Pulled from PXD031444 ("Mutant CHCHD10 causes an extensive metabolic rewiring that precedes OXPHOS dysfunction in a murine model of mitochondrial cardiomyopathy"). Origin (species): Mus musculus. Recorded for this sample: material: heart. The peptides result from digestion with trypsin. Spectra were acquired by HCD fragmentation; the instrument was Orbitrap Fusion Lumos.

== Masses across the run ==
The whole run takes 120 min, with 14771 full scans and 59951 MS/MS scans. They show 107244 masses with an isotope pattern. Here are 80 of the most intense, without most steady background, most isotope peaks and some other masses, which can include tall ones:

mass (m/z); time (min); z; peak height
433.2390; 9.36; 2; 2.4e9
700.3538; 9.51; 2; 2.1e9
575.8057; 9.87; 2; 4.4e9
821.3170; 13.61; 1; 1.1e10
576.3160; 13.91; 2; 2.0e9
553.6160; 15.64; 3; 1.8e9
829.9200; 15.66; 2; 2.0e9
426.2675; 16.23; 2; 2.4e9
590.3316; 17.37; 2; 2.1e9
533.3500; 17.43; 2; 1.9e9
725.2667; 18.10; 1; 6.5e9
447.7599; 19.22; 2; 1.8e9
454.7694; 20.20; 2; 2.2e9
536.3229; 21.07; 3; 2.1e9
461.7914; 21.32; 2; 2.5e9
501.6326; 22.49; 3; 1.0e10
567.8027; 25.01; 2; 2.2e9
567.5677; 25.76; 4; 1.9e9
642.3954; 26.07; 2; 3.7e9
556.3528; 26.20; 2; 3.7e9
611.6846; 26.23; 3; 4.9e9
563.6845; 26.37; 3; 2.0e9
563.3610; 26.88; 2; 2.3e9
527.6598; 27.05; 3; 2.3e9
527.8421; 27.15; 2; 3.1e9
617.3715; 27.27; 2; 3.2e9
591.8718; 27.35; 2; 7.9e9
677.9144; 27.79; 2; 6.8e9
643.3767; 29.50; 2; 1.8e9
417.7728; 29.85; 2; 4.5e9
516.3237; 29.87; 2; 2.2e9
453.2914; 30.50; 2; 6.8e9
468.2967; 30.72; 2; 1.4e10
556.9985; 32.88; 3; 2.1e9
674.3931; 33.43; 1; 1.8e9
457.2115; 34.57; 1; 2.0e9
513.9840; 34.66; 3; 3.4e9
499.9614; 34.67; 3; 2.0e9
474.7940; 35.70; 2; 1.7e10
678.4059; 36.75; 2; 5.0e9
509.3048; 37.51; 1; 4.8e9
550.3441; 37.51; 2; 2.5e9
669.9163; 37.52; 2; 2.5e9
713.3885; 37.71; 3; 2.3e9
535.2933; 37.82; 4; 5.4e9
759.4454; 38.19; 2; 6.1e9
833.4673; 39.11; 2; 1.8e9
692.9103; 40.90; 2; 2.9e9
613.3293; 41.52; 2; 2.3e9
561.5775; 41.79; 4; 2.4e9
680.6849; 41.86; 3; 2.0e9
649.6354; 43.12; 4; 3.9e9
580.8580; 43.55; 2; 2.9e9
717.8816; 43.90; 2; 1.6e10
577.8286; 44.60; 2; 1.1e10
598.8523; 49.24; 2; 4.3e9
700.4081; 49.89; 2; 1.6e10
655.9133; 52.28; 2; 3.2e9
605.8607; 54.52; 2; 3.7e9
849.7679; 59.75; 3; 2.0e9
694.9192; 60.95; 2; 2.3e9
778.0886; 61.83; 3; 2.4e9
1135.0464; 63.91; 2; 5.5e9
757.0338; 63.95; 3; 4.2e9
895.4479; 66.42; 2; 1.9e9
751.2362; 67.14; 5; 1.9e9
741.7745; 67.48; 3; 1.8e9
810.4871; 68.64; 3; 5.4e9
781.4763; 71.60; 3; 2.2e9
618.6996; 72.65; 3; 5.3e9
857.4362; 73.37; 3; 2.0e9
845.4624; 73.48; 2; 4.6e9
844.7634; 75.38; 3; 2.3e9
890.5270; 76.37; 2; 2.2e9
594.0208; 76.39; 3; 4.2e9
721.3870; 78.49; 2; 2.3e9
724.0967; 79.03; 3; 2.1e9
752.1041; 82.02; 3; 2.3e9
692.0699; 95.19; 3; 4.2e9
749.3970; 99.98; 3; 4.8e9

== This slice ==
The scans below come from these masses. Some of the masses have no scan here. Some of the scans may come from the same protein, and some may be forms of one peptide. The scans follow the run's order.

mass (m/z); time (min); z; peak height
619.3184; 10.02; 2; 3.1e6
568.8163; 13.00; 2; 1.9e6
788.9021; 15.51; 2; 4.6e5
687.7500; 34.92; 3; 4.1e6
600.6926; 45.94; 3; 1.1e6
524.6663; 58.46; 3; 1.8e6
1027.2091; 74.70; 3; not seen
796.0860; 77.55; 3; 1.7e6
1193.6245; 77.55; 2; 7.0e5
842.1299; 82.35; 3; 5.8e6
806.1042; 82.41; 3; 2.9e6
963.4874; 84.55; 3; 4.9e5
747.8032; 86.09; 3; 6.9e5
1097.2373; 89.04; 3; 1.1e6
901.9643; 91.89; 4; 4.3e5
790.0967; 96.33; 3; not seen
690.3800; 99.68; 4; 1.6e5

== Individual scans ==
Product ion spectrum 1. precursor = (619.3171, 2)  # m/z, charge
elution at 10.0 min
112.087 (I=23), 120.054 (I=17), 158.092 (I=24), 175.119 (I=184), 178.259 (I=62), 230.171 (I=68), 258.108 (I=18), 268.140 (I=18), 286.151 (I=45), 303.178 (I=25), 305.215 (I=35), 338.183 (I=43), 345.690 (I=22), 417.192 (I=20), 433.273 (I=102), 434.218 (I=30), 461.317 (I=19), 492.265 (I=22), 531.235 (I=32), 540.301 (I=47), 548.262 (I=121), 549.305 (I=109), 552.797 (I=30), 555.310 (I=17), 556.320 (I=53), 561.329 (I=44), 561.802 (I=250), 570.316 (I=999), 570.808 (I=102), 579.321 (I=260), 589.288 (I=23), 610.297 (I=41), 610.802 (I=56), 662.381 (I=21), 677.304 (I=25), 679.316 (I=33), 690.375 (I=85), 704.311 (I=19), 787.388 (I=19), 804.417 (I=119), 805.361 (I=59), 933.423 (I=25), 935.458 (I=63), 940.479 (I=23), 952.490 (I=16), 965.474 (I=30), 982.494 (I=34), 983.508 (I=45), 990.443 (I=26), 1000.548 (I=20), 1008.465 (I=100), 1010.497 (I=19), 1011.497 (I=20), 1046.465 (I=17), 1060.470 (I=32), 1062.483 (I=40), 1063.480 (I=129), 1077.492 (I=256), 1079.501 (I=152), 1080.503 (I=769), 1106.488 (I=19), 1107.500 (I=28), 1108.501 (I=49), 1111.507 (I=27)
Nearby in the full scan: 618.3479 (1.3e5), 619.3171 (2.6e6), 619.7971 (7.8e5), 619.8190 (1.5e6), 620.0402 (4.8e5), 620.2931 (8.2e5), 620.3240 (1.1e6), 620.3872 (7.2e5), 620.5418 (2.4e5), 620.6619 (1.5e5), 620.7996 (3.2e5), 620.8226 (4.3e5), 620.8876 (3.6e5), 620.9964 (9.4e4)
Ranking:
1) [TMTpro]-QQENMQR | 0.99
Annotated peaks:
175.119 → y1
303.178 → y2
434.218 → y3
548.262 → y4
677.304 → y5
805.361 → y6
433.273 → b1
561.329 → b2
690.375 → b3
804.417 → b4
935.458 → b5
158.092 → y1-NH3
286.151 → y2-NH3
417.192 → y3-NH3
531.235 → y4-NH3
787.388 → b4-NH3
662.381 → a3
610.802 → parent-NH3²⁺
112.087 → imm(R-NH3)
305.215 → cleaved tag

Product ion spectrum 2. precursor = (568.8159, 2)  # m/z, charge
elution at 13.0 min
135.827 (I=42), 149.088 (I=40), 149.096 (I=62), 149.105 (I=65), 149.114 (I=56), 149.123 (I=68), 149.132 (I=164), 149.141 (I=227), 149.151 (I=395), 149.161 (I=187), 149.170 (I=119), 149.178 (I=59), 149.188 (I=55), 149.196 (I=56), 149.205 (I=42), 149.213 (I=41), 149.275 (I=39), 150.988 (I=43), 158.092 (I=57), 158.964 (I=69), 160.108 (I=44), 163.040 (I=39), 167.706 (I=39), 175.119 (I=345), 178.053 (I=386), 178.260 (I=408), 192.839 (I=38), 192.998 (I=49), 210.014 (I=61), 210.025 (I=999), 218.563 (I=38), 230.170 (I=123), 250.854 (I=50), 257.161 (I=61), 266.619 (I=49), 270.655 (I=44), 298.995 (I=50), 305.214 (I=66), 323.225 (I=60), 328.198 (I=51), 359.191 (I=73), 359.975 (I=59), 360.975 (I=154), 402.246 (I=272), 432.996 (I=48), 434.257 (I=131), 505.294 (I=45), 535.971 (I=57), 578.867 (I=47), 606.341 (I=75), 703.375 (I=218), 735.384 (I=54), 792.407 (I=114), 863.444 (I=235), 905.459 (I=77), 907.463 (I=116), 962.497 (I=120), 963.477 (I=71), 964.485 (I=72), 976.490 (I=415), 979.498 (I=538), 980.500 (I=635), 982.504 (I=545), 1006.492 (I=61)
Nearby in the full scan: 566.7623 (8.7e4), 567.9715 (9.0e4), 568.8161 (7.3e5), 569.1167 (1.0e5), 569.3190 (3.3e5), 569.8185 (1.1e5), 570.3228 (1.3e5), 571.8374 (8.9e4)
Ranking:
1) [TMTpro]-EATEGAVR | 0.99
Annotated peaks:
175.119 → y1
402.246 → y4
703.375 → y7
434.257 → b1
505.294 → b2
606.341 → b3
735.384 → b4
792.407 → b5
863.444 → b6
158.092 → y1-NH3
257.161 → y2-NH3
328.198 → y3-NH3
305.214 → cleaved tag

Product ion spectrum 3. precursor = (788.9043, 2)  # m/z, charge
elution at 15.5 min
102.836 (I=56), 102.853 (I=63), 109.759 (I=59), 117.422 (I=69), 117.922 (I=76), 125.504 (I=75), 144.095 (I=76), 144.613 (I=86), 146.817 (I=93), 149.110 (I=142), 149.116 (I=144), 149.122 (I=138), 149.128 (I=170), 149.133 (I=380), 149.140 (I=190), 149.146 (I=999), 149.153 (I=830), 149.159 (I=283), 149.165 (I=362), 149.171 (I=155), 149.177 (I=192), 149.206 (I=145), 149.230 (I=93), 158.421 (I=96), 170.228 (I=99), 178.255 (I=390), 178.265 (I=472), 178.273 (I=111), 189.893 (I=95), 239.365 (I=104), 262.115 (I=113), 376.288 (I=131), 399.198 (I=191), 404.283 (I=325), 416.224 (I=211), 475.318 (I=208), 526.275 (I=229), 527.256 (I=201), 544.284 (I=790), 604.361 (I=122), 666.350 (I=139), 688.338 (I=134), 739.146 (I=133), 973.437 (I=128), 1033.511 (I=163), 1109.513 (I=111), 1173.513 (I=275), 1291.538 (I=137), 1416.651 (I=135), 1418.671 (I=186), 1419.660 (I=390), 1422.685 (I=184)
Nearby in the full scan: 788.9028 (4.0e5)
Ranking:
1) [TMTpro]-VAEGEAGDQPGSR | 0.90
Annotated peaks:
416.224 → y4
544.284 → y5
973.437 → y10
1173.513 → y12
404.283 → b1
475.318 → b2
604.361 → b3
1033.511 → b8
399.198 → y4-NH3
526.275 → y5-H2O
527.256 → y5-NH3
376.288 → a1

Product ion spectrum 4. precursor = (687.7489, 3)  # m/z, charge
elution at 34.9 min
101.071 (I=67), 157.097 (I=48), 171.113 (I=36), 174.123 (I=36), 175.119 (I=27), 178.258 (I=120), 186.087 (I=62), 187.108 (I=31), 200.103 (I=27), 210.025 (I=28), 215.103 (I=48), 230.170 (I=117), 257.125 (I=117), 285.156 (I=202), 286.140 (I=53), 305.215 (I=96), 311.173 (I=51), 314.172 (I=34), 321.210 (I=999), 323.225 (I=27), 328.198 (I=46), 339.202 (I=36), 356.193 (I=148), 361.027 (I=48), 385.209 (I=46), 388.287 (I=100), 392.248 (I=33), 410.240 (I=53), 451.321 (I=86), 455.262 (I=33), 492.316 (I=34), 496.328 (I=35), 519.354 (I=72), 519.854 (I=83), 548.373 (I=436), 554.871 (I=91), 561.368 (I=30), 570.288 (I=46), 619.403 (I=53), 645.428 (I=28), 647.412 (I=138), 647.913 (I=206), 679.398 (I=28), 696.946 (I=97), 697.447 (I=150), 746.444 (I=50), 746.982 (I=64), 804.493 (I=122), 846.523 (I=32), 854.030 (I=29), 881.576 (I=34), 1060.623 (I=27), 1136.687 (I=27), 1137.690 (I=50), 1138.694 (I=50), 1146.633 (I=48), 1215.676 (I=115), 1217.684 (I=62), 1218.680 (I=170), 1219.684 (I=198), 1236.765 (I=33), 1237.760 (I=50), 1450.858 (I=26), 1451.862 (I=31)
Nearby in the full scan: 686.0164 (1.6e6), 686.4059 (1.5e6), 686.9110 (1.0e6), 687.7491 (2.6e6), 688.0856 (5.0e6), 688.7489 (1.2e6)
Ranking:
1) VGQAVDVVGQAGK[TMTpro]PK[TMTpro] | 0.99
Annotated peaks:
451.321 → y1
548.373 → y2
519.354 → y4²⁺
554.871 → y5²⁺
647.412 → y7²⁺
696.946 → y8²⁺
157.097 → b2
285.156 → b3
356.193 → b4
455.262 → b5
570.288 → b6
328.198 → a4
257.125 → int. GQA
286.140 → int. AVD
314.172 → int. VDV
385.209 → int. AVDV
561.368 → int. AGK[TMTpro]
101.071 → imm(Q)
305.215 → cleaved tag
519.854 → y4²⁺ isotope
647.913 → y7²⁺ isotope
697.447 → y8²⁺ isotope

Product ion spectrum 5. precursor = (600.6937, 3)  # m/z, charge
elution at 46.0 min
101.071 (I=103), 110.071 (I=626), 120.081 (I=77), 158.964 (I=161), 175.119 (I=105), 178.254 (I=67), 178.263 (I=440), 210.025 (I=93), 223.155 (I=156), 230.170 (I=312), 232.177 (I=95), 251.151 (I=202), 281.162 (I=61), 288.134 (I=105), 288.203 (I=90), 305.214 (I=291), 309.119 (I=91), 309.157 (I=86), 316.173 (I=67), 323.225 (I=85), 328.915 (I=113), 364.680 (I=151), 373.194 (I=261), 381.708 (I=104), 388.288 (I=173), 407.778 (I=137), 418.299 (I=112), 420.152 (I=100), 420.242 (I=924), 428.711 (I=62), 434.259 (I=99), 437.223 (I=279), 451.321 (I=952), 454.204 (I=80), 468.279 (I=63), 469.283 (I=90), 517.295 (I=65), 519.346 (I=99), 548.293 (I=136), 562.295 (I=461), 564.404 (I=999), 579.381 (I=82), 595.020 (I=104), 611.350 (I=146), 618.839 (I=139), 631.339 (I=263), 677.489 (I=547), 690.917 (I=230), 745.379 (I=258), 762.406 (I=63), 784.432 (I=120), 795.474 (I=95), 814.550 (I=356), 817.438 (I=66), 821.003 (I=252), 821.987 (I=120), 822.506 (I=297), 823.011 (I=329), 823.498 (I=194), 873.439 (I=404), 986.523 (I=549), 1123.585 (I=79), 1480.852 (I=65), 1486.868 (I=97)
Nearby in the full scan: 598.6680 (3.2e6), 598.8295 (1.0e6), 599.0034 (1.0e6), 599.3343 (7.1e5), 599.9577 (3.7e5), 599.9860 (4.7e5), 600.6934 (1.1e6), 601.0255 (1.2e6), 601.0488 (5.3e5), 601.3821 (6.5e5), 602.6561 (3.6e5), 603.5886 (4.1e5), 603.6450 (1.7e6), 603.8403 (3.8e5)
Ranking:
1) [TMTpro]-DPNNQLHIIK[TMTpro] | 0.99
Annotated peaks:
451.321 → y1
564.404 → y2
677.489 → y3
814.550 → y4
407.778 → y4²⁺
690.917 → y9²⁺
420.242 → b1
517.295 → b2
631.339 → b3
745.379 → b4
873.439 → b5
986.523 → b6
1123.585 → b7
562.295 → b7²⁺
618.839 → b8²⁺
595.020 → parent-NH3³⁺
223.155 → int. LH-CO
251.151 → int. LH
454.204 → int. PNNQ
101.071 → imm(Q)
110.071 → imm(H)
305.214 → cleaved tag

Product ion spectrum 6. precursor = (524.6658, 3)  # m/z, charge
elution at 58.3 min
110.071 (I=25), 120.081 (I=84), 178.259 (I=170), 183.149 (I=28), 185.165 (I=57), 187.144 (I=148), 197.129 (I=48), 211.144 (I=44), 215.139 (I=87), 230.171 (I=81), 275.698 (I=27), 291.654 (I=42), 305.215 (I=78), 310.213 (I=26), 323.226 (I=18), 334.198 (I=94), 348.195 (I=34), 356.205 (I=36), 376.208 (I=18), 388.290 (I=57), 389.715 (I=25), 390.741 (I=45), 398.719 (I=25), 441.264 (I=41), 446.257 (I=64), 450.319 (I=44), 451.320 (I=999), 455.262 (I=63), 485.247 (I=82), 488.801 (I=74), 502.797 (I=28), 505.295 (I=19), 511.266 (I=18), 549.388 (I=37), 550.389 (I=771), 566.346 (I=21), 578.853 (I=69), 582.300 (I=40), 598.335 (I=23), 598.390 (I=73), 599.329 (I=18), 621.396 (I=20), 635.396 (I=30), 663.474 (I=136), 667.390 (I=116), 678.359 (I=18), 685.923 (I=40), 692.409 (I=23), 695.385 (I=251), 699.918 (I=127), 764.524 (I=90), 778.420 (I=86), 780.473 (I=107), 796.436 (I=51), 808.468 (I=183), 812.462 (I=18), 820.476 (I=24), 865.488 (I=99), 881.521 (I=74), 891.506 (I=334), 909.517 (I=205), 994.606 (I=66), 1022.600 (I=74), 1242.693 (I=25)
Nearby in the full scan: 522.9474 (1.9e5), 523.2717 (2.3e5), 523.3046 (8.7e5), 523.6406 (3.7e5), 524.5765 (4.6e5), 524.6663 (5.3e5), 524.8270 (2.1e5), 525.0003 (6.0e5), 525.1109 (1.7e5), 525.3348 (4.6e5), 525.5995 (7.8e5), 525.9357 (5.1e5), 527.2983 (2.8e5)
Ranking:
1) AQREPLLTLVK[TMTpro] | 0.99
Annotated peaks:
451.320 → y1
550.389 → y2
275.698 → y2²⁺
663.474 → y3
764.524 → y4
356.205 → b3
485.247 → b4
582.300 → b5
291.654 → b5²⁺
695.385 → b6
348.195 → b6²⁺
808.468 → b7
909.517 → b8
455.262 → b8²⁺
1022.600 → b9
678.359 → b6-NH3
891.506 → b8-H2O
446.257 → b8-H2O²⁺
502.797 → b9-H2O²⁺
667.390 → a6
780.473 → a7
881.521 → a8
994.606 → a9
183.149 → int. PL-CO
187.144 → int. LT-CO
197.129 → int. LT-H2O
211.144 → int. PL
215.139 → int. LT
511.266 → int. QREP
305.215 → cleaved tag

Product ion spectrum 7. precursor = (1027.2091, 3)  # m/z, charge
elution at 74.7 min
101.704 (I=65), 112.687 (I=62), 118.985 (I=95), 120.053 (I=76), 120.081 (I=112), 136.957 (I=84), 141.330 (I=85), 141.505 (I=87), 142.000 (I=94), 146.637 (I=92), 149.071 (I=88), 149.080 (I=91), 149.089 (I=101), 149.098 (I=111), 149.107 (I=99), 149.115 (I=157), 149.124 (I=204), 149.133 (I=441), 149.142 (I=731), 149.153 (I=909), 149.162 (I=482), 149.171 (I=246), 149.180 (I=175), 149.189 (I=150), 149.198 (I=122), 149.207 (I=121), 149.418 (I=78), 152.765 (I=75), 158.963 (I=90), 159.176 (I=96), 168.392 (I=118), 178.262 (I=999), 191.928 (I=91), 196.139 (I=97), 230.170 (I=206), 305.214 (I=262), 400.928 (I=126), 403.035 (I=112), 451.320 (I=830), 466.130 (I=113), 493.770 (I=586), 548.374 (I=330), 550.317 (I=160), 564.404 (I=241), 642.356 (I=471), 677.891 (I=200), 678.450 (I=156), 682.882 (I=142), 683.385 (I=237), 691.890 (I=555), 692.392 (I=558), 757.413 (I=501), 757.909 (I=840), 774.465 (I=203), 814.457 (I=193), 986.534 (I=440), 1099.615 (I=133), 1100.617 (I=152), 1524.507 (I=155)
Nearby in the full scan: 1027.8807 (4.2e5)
Ranking:
1) [TMTpro]-GRPNAADLPSVMLLNGDC[Carbamidomethyl]SENLK[TMTpro] | 0.90
Annotated peaks:
451.320 → y1
564.404 → y2
678.450 → y3
986.534 → b7
493.770 → b7²⁺
1099.615 → b8
550.317 → b8²⁺
642.356 → b10²⁺
691.890 → b11²⁺
757.413 → b12²⁺
682.882 → b11-H2O²⁺
683.385 → b11-NH3²⁺
305.214 → cleaved tag
692.392 → b11²⁺ isotope
757.909 → b12²⁺ isotope
1100.617 → b8 isotope

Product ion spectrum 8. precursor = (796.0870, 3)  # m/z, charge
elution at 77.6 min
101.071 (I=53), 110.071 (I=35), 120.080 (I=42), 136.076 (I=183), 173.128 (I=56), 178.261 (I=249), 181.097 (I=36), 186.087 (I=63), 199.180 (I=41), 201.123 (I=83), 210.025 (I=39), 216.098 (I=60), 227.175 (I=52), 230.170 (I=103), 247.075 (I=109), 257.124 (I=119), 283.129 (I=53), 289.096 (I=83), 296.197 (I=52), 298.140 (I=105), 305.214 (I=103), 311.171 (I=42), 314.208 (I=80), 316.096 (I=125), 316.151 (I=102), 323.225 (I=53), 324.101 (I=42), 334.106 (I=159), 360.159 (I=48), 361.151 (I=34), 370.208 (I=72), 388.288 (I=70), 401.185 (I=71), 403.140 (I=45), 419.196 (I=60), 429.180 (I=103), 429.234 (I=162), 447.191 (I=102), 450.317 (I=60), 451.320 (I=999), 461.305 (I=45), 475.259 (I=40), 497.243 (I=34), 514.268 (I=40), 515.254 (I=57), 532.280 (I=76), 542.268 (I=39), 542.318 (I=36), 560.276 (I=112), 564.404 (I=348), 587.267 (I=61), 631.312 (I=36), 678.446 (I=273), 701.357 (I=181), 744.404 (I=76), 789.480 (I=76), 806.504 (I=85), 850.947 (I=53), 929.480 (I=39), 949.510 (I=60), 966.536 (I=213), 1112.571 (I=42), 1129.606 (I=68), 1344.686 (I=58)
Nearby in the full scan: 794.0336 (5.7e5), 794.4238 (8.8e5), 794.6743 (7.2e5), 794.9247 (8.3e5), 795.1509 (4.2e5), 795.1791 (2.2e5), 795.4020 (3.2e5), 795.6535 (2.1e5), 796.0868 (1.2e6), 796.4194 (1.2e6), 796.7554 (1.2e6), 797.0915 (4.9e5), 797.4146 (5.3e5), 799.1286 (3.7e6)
Ranking:
1) MDSLLIAGQINTYC[Carbamidomethyl]QNIK[TMTpro] | 0.99
Annotated peaks:
451.320 → y1
564.404 → y2
678.446 → y3
806.504 → y4
966.536 → y5
1129.606 → y6
1344.686 → y8
247.075 → b2
334.106 → b3
447.191 → b4
560.276 → b5
929.480 → b9
789.480 → y4-NH3
949.510 → y5-NH3
475.259 → y5-NH3²⁺
1112.571 → y6-NH3
316.096 → b3-H2O
429.180 → b4-H2O
542.268 → b5-H2O
419.196 → a4
532.280 → a5
173.128 → int. SL-CO
186.087 → int. GQ
199.180 → int. LL-CO
201.123 → int. SL
216.098 → int. NT
227.175 → int. LL
257.124 → int. AGQ
289.096 → int. C[Carbamidomethyl]Q
296.197 → int. SLL-H2O
298.140 → int. DSL-H2O
314.208 → int. SLL
316.151 → int. DSL
324.101 → int. YC[Carbamidomethyl]
370.208 → int. IAGQ
403.140 → int. C[Carbamidomethyl]QN
429.234 → int. DSLL
101.071 → imm(Q)
136.076 → imm(Y)
305.214 → cleaved tag

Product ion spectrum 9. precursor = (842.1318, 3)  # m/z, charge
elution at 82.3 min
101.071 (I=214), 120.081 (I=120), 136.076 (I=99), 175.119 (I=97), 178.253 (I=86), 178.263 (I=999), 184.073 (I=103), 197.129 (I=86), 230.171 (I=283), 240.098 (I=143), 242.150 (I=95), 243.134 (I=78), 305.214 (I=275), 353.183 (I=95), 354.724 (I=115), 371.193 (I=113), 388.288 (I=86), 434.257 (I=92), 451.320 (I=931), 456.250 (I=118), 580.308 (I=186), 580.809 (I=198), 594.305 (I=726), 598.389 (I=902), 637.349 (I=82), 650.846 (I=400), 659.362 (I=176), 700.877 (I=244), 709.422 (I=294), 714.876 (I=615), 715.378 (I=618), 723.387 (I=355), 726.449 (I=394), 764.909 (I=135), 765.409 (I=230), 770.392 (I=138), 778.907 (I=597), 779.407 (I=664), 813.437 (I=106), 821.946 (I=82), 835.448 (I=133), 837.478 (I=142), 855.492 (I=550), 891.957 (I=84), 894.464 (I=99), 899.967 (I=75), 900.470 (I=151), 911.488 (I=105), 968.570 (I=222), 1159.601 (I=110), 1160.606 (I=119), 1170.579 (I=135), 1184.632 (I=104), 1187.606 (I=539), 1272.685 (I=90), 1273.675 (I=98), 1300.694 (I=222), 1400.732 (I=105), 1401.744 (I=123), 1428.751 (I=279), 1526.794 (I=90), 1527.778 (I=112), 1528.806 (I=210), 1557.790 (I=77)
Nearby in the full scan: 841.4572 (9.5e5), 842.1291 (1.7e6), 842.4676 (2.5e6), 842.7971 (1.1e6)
Ranking:
1) [TMTpro]-RFSSEFELQQLEQFK[TMTpro] | 0.99
Annotated peaks:
451.320 → y1
598.389 → y2
726.449 → y3
855.492 → y4
968.570 → y5
911.488 → b5
456.250 → b5²⁺
1187.606 → b7
594.305 → b7²⁺
1300.694 → b8
650.846 → b8²⁺
1428.751 → b9
714.876 → b9²⁺
778.907 → b10²⁺
835.448 → b11²⁺
899.967 → b12²⁺
709.422 → y3-NH3
837.478 → y4-H2O
894.464 → b5-NH3
1170.579 → b7-NH3
770.392 → b10-NH3²⁺
1159.601 → a7
1272.685 → a8
242.150 → int. LQ
243.134 → int. EL
353.183 → int. ELQ-H2O
371.193 → int. ELQ
101.071 → imm(Q)
120.081 → imm(F)
305.214 → cleaved tag
715.378 → b9²⁺ isotope
779.407 → b10²⁺ isotope
900.470 → b12²⁺ isotope
1160.606 → a7 isotope

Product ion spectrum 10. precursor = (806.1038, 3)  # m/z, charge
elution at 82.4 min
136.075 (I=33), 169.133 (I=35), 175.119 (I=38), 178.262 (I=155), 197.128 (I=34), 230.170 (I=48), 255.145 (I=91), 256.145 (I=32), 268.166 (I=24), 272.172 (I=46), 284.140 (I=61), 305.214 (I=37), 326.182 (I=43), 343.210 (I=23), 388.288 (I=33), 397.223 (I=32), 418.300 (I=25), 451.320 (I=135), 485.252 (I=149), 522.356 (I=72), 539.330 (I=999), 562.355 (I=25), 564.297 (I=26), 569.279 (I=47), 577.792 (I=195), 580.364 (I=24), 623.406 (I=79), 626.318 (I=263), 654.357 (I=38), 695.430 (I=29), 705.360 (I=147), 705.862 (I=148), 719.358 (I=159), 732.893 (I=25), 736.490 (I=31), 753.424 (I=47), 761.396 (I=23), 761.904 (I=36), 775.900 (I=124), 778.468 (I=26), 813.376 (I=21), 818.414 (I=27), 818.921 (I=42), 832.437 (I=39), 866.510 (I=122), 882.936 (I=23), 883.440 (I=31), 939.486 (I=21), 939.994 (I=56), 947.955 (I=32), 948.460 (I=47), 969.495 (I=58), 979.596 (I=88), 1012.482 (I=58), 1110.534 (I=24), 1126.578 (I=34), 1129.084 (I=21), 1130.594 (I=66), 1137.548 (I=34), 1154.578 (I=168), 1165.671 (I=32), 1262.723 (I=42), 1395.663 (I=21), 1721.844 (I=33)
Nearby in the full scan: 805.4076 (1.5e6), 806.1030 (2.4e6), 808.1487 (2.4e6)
Ranking:
1) [TMTpro]-TRYEDANPWLLVDPVAPR | 0.99
Annotated peaks:
175.119 → y1
272.172 → y2
343.210 → y3
539.330 → y5
654.357 → y6
753.424 → y7
866.510 → y8
979.596 → y9
1165.671 → y10
1262.723 → y11
969.495 → b5
485.252 → b5²⁺
1154.578 → b7
577.792 → b7²⁺
626.318 → b8²⁺
719.358 → b9²⁺
775.900 → b10²⁺
832.437 → b11²⁺
939.486 → b13²⁺
255.145 → y2-NH3
326.182 → y3-NH3
1137.548 → b7-NH3
569.279 → b7-NH3²⁺
1126.578 → a7
169.133 → int. PV-CO
197.128 → int. PV
256.145 → int. PW-CO
268.166 → int. PVA
284.140 → int. PW
397.223 → int. PWL
136.075 → imm(Y)
305.214 → cleaved tag

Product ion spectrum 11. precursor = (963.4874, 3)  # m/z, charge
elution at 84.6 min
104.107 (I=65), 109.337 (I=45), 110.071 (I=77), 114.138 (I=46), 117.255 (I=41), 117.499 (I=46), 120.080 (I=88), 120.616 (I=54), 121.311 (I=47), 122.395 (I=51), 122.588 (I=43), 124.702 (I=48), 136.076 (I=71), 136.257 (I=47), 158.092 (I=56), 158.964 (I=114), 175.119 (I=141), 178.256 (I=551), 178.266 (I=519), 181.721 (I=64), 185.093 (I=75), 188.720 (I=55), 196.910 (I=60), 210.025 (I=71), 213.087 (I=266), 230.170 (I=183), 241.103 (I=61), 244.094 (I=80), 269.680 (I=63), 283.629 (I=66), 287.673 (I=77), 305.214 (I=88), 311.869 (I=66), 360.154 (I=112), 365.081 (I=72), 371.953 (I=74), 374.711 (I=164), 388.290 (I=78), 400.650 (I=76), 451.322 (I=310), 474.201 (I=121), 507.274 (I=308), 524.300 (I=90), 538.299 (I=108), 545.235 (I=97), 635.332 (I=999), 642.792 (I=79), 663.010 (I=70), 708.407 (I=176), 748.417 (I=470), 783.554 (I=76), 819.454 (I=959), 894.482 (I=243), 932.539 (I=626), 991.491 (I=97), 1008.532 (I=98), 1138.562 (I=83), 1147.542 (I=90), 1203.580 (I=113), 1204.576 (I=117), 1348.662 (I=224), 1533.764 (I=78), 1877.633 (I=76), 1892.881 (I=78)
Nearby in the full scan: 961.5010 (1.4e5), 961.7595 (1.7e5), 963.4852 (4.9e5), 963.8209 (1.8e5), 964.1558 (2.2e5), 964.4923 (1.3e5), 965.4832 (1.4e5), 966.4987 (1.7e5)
Ranking:
1) [TMTpro]-SDQIALPDFNAGAM[Oxidation]ENWGLVTYR | 0.90
Annotated peaks:
175.119 → y1
538.299 → y4
708.407 → y6
894.482 → y7
1008.532 → y8
507.274 → b2
635.332 → b3
748.417 → b4
819.454 → b5
932.539 → b6
158.092 → y1-NH3
1348.662 → y12-CH4SO
185.093 → int. PD-CO
213.087 → int. PD
244.094 → int. DQ
360.154 → int. PDF
474.201 → int. PDFN
545.235 → int. PDFNA
120.080 → imm(F)
136.076 → imm(Y)
305.214 → cleaved tag

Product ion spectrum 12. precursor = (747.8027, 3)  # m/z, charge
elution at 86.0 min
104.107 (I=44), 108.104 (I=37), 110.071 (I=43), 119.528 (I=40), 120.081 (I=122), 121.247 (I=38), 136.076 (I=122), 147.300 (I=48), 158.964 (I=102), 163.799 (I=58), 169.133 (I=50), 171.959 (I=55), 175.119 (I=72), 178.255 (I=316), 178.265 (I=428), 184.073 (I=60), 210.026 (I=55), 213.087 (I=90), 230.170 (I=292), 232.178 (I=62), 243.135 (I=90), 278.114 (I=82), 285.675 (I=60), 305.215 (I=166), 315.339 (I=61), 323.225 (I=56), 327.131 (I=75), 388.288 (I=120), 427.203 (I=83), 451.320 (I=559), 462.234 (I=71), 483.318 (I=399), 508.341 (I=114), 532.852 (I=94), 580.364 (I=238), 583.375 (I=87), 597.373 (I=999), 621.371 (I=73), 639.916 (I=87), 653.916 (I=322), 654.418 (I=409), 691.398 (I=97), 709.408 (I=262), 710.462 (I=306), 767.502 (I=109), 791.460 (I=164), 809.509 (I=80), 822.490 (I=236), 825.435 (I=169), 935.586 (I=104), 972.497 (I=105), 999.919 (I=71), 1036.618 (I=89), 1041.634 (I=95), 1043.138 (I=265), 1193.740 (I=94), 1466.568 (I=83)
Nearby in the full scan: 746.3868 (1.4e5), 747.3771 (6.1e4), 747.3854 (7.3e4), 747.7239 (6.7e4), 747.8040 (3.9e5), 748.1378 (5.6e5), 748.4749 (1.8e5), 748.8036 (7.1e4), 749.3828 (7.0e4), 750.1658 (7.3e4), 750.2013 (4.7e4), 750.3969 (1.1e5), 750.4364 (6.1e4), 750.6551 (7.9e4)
Ranking:
1) [TMTpro]-K[TMTpro]LDVEIILEEK[TMTpro] | 0.99
Annotated peaks:
451.320 → y1
580.364 → y2
709.408 → y3
822.490 → y4
483.318 → b3²⁺
532.852 → b4²⁺
1193.740 → b5
597.373 → b5²⁺
653.916 → b6²⁺
710.462 → b7²⁺
691.398 → y3-H2O
243.135 → int. EI
305.215 → cleaved tag
654.418 → b6²⁺ isotope

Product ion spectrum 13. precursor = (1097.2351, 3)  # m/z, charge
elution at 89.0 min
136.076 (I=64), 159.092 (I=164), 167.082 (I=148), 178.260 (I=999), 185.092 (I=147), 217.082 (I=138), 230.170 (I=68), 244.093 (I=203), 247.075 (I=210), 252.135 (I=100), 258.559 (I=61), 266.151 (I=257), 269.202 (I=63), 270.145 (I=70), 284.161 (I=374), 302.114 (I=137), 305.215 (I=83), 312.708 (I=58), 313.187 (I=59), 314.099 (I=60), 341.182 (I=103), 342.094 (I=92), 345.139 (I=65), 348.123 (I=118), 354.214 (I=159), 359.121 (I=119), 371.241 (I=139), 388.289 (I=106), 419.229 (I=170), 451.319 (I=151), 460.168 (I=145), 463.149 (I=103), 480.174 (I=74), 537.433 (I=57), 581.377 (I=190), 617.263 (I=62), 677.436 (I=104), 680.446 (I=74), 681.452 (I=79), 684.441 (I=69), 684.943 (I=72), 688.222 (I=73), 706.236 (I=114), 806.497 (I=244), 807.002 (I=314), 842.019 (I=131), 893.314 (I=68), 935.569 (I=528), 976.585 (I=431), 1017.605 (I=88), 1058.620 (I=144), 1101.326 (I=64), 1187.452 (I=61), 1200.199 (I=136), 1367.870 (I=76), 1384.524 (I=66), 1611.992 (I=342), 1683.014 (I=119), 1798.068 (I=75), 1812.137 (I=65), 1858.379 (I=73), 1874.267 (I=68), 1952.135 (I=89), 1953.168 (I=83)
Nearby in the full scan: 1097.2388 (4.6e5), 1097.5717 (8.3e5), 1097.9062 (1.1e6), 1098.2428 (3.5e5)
Ranking:
1) MDTDQDWPSVYPTAAPFK[TMTpro]PSAVPLPVR | 0.90
Annotated peaks:
371.241 → y3
581.377 → y5
680.446 → y6
935.569 → y9
1367.870 → y10
684.441 → y10²⁺
1611.992 → y12
806.497 → y12²⁺
842.019 → y13²⁺
976.585 → y16²⁺
247.075 → b2
348.123 → b3
463.149 → b4
706.236 → b6
354.214 → y3-NH3
688.222 → b6-H2O
252.135 → int. PTA-H2O
266.151 → int. PSV-H2O
270.145 → int. PTA
284.161 → int. PSV
341.182 → int. PTAA
345.139 → int. TDQ
359.121 → int. DQD
460.168 → int. DTDQ
677.436 → int. PFK[TMTpro]
136.076 → imm(Y)
159.092 → imm(W)
305.215 → cleaved tag
684.943 → y10²⁺ isotope
807.002 → y12²⁺ isotope

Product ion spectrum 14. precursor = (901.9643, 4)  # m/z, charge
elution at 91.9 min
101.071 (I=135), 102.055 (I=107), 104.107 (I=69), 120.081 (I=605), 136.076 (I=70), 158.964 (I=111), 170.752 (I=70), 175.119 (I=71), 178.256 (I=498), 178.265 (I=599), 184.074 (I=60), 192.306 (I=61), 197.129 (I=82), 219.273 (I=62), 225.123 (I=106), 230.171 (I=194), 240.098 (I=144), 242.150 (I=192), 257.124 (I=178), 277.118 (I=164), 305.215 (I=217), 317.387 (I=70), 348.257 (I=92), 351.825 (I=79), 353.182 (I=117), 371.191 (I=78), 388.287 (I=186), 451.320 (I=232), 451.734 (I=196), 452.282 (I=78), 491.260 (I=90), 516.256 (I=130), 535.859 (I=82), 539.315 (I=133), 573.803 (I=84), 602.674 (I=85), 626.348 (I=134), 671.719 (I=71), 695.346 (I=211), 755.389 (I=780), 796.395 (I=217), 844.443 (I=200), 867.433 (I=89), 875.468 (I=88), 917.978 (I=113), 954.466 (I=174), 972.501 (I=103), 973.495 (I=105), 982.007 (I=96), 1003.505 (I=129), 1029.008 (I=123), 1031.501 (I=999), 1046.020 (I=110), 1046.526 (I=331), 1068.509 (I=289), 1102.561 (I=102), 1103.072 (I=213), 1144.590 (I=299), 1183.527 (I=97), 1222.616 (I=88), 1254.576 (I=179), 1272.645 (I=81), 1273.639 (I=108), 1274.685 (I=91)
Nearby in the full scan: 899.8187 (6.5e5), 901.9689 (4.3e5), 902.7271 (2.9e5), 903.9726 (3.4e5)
Ranking:
1) [TMTpro]-FSSEFELQQLEQFK[TMTpro]ADNSATGFGTGTR at M+1 | 0.98
Annotated peaks:
175.119 → y1
491.260 → y5
695.346 → y7
796.395 → y8
867.433 → y9
954.466 → y10
1068.509 → y11
1183.527 → y12
1254.576 → y13
1046.020 → y17²⁺
1102.561 → y18²⁺
452.282 → b1
539.315 → b2
626.348 → b3
755.389 → b4
1031.501 → b6
1144.590 → b7
1272.645 → b8
972.501 → y16-H2O²⁺
1003.505 → a6
242.150 → int. LQ
257.124 → int. QQ
277.118 → int. EF
353.182 → int. ELQ-H2O
371.191 → int. ELQ
101.071 → imm(Q)
102.055 → imm(E)
120.081 → imm(F)
305.215 → cleaved tag
1046.526 → y17²⁺ isotope
1103.072 → y18²⁺ isotope
1273.639 → b8 isotope

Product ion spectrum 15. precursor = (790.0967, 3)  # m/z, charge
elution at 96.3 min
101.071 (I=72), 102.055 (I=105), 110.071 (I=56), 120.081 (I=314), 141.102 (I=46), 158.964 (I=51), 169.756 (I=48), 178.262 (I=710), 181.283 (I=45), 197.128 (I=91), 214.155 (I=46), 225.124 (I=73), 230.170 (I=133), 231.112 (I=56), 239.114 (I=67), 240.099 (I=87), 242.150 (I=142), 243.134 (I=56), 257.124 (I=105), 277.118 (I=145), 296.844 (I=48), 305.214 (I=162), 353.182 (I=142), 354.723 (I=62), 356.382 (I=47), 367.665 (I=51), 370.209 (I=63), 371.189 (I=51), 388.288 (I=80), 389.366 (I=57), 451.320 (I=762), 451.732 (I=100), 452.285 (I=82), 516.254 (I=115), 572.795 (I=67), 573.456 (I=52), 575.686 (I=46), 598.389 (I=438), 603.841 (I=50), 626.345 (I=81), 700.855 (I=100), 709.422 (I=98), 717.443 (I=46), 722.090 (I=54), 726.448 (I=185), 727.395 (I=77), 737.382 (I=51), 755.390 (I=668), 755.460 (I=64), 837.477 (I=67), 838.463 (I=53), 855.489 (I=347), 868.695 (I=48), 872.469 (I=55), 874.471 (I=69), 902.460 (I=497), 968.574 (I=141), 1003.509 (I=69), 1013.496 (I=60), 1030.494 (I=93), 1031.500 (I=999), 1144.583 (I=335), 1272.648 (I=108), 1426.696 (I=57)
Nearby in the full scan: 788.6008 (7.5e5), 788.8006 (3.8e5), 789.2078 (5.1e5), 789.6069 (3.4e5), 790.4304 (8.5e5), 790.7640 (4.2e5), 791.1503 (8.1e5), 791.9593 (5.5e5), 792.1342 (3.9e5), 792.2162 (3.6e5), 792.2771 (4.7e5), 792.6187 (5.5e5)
Relative to scan 9, this peptide measures about 156.11 Da lighter. The peaks in common include scan 9's y1, y2, y3, y4 and y5. Shifted by that mass: that scan's b5 to 755.390 (b4 here), b7 to 1031.500 (b6 here), b8 to 1144.583 (b7 here), b9 to 1272.648 (b8 here).
Ranking:
1) [TMTpro]-FSSEFELQQLEQFK[TMTpro] | 0.99
Annotated peaks:
451.320 → y1
598.389 → y2
726.448 → y3
855.489 → y4
968.574 → y5
452.285 → b1
626.345 → b3
755.390 → b4
902.460 → b5
1031.500 → b6
1144.583 → b7
1272.648 → b8
709.422 → y3-NH3
837.477 → y4-H2O
838.463 → y4-NH3
603.841 → y7-H2O²⁺
737.382 → b4-H2O
1013.496 → b6-H2O
727.395 → a4
1003.509 → a6
214.155 → int. LQ-CO
225.124 → int. EL-H2O
242.150 → int. LQ
243.134 → int. EL
257.124 → int. QQ
277.118 → int. EF
370.209 → int. LQQ
101.071 → imm(Q)
102.055 → imm(E)
120.081 → imm(F)
305.214 → cleaved tag

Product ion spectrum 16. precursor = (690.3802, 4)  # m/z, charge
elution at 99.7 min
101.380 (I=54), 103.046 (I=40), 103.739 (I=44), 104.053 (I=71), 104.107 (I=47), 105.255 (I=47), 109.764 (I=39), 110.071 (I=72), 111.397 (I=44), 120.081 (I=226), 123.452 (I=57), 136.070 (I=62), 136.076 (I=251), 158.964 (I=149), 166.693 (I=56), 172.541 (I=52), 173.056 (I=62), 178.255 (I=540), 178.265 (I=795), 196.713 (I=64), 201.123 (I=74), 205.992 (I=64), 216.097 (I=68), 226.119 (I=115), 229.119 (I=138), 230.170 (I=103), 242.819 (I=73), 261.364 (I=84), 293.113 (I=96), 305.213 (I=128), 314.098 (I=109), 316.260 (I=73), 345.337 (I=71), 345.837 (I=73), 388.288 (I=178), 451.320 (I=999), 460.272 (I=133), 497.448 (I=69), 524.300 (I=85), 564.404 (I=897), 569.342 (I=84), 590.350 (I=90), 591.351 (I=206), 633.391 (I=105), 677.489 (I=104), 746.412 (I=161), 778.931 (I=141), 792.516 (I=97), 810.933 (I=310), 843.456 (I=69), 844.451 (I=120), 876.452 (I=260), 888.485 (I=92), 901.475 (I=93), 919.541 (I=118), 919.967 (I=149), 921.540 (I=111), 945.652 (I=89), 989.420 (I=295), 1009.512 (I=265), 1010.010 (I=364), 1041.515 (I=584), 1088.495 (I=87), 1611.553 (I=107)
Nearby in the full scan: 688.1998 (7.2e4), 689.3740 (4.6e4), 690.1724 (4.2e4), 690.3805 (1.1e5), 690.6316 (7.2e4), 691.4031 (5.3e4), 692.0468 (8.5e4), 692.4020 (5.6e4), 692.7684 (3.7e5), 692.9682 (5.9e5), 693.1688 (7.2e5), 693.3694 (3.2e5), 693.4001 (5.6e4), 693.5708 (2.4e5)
Ranking:
1) [TMTpro]-SLQLLM[Oxidation]DRVDEMSQDIIK[TMTpro] | 0.99
Annotated peaks:
451.320 → y1
564.404 → y2
677.489 → y3
792.516 → y4
633.391 → b3
746.412 → b10²⁺
810.933 → b11²⁺
876.452 → b12²⁺
919.967 → b13²⁺
1041.515 → b15²⁺
104.053 → imm(M)
305.213 → cleaved tag

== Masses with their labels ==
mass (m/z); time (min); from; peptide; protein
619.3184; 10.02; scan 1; [TMTpro]-QQENMQR; Eif3h
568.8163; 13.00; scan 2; [TMTpro]-EATEGAVR; Trappc8
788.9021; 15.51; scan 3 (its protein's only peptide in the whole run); [TMTpro]-VAEGEAGDQPGSR; Toe1 (rests on one peptide)
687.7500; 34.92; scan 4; VGQAVDVVGQAGK[TMTpro]PK[TMTpro]; Psmd2
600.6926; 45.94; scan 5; [TMTpro]-DPNNQLHIIK[TMTpro]; Trappc8
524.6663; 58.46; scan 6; AQREPLLTLVK[TMTpro]; Psmd2
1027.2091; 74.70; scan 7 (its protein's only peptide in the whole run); [TMTpro]-GRPNAADLPSVMLLNGDC[Carbamidomethyl]SENLK[TMTpro]; Cluh (rests on one peptide)
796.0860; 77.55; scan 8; MDSLLIAGQINTYC[Carbamidomethyl]QNIK[TMTpro]; Eif3h
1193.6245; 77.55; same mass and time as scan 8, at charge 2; MDSLLIAGQINTYC[Carbamidomethyl]QNIK[TMTpro]; Eif3h
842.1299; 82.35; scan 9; [TMTpro]-RFSSEFELQQLEQFK[TMTpro]; Anpep
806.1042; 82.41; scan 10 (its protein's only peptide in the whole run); [TMTpro]-TRYEDANPWLLVDPVAPR; Minpp1 (rests on one peptide)
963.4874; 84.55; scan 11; [TMTpro]-SDQIALPDFNAGAM[Oxidation]ENWGLVTYR; Anpep
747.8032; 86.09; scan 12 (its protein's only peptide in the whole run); [TMTpro]-K[TMTpro]LDVEIILEEK[TMTpro]; Rnmt (rests on one peptide)
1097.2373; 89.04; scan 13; MDTDQDWPSVYPTAAPFK[TMTpro]PSAVPLPVR; Mrps35
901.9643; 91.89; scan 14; [TMTpro]-FSSEFELQQLEQFK[TMTpro]ADNSATGFGTGTR at M+1; Anpep
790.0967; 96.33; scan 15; [TMTpro]-FSSEFELQQLEQFK[TMTpro]; Anpep
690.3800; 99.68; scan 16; [TMTpro]-SLQLLM[Oxidation]DRVDEMSQDIIK[TMTpro]; Eif3h

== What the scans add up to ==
- Scans 1, 8 and 16: 3 peptides of Eukaryotic translation initiation factor 3 subunit H (Eif3h, Q91WK2). These scans cover residues 242-259, 282-288 and 314-331 of its 352 residues.
- Scans 2 and 5: 2 peptides of Trafficking protein particle complex 8 (Trappc8, A0A286YCX6). These scans cover residues 57-66 and 1223-1230 of its 1437 residues.
- Scans 4 and 6: 2 peptides of 26S proteasome non-ATPase regulatory subunit 2 (Psmd2, Q8VDM4). These scans cover residues 179-189 and 846-860 of its 908 residues.
- Scans 9, 11, 14 and 15: 4 peptides of Aminopeptidase N (Anpep, P97449). These scans cover residues 340-362 and 907-934 of its 966 residues.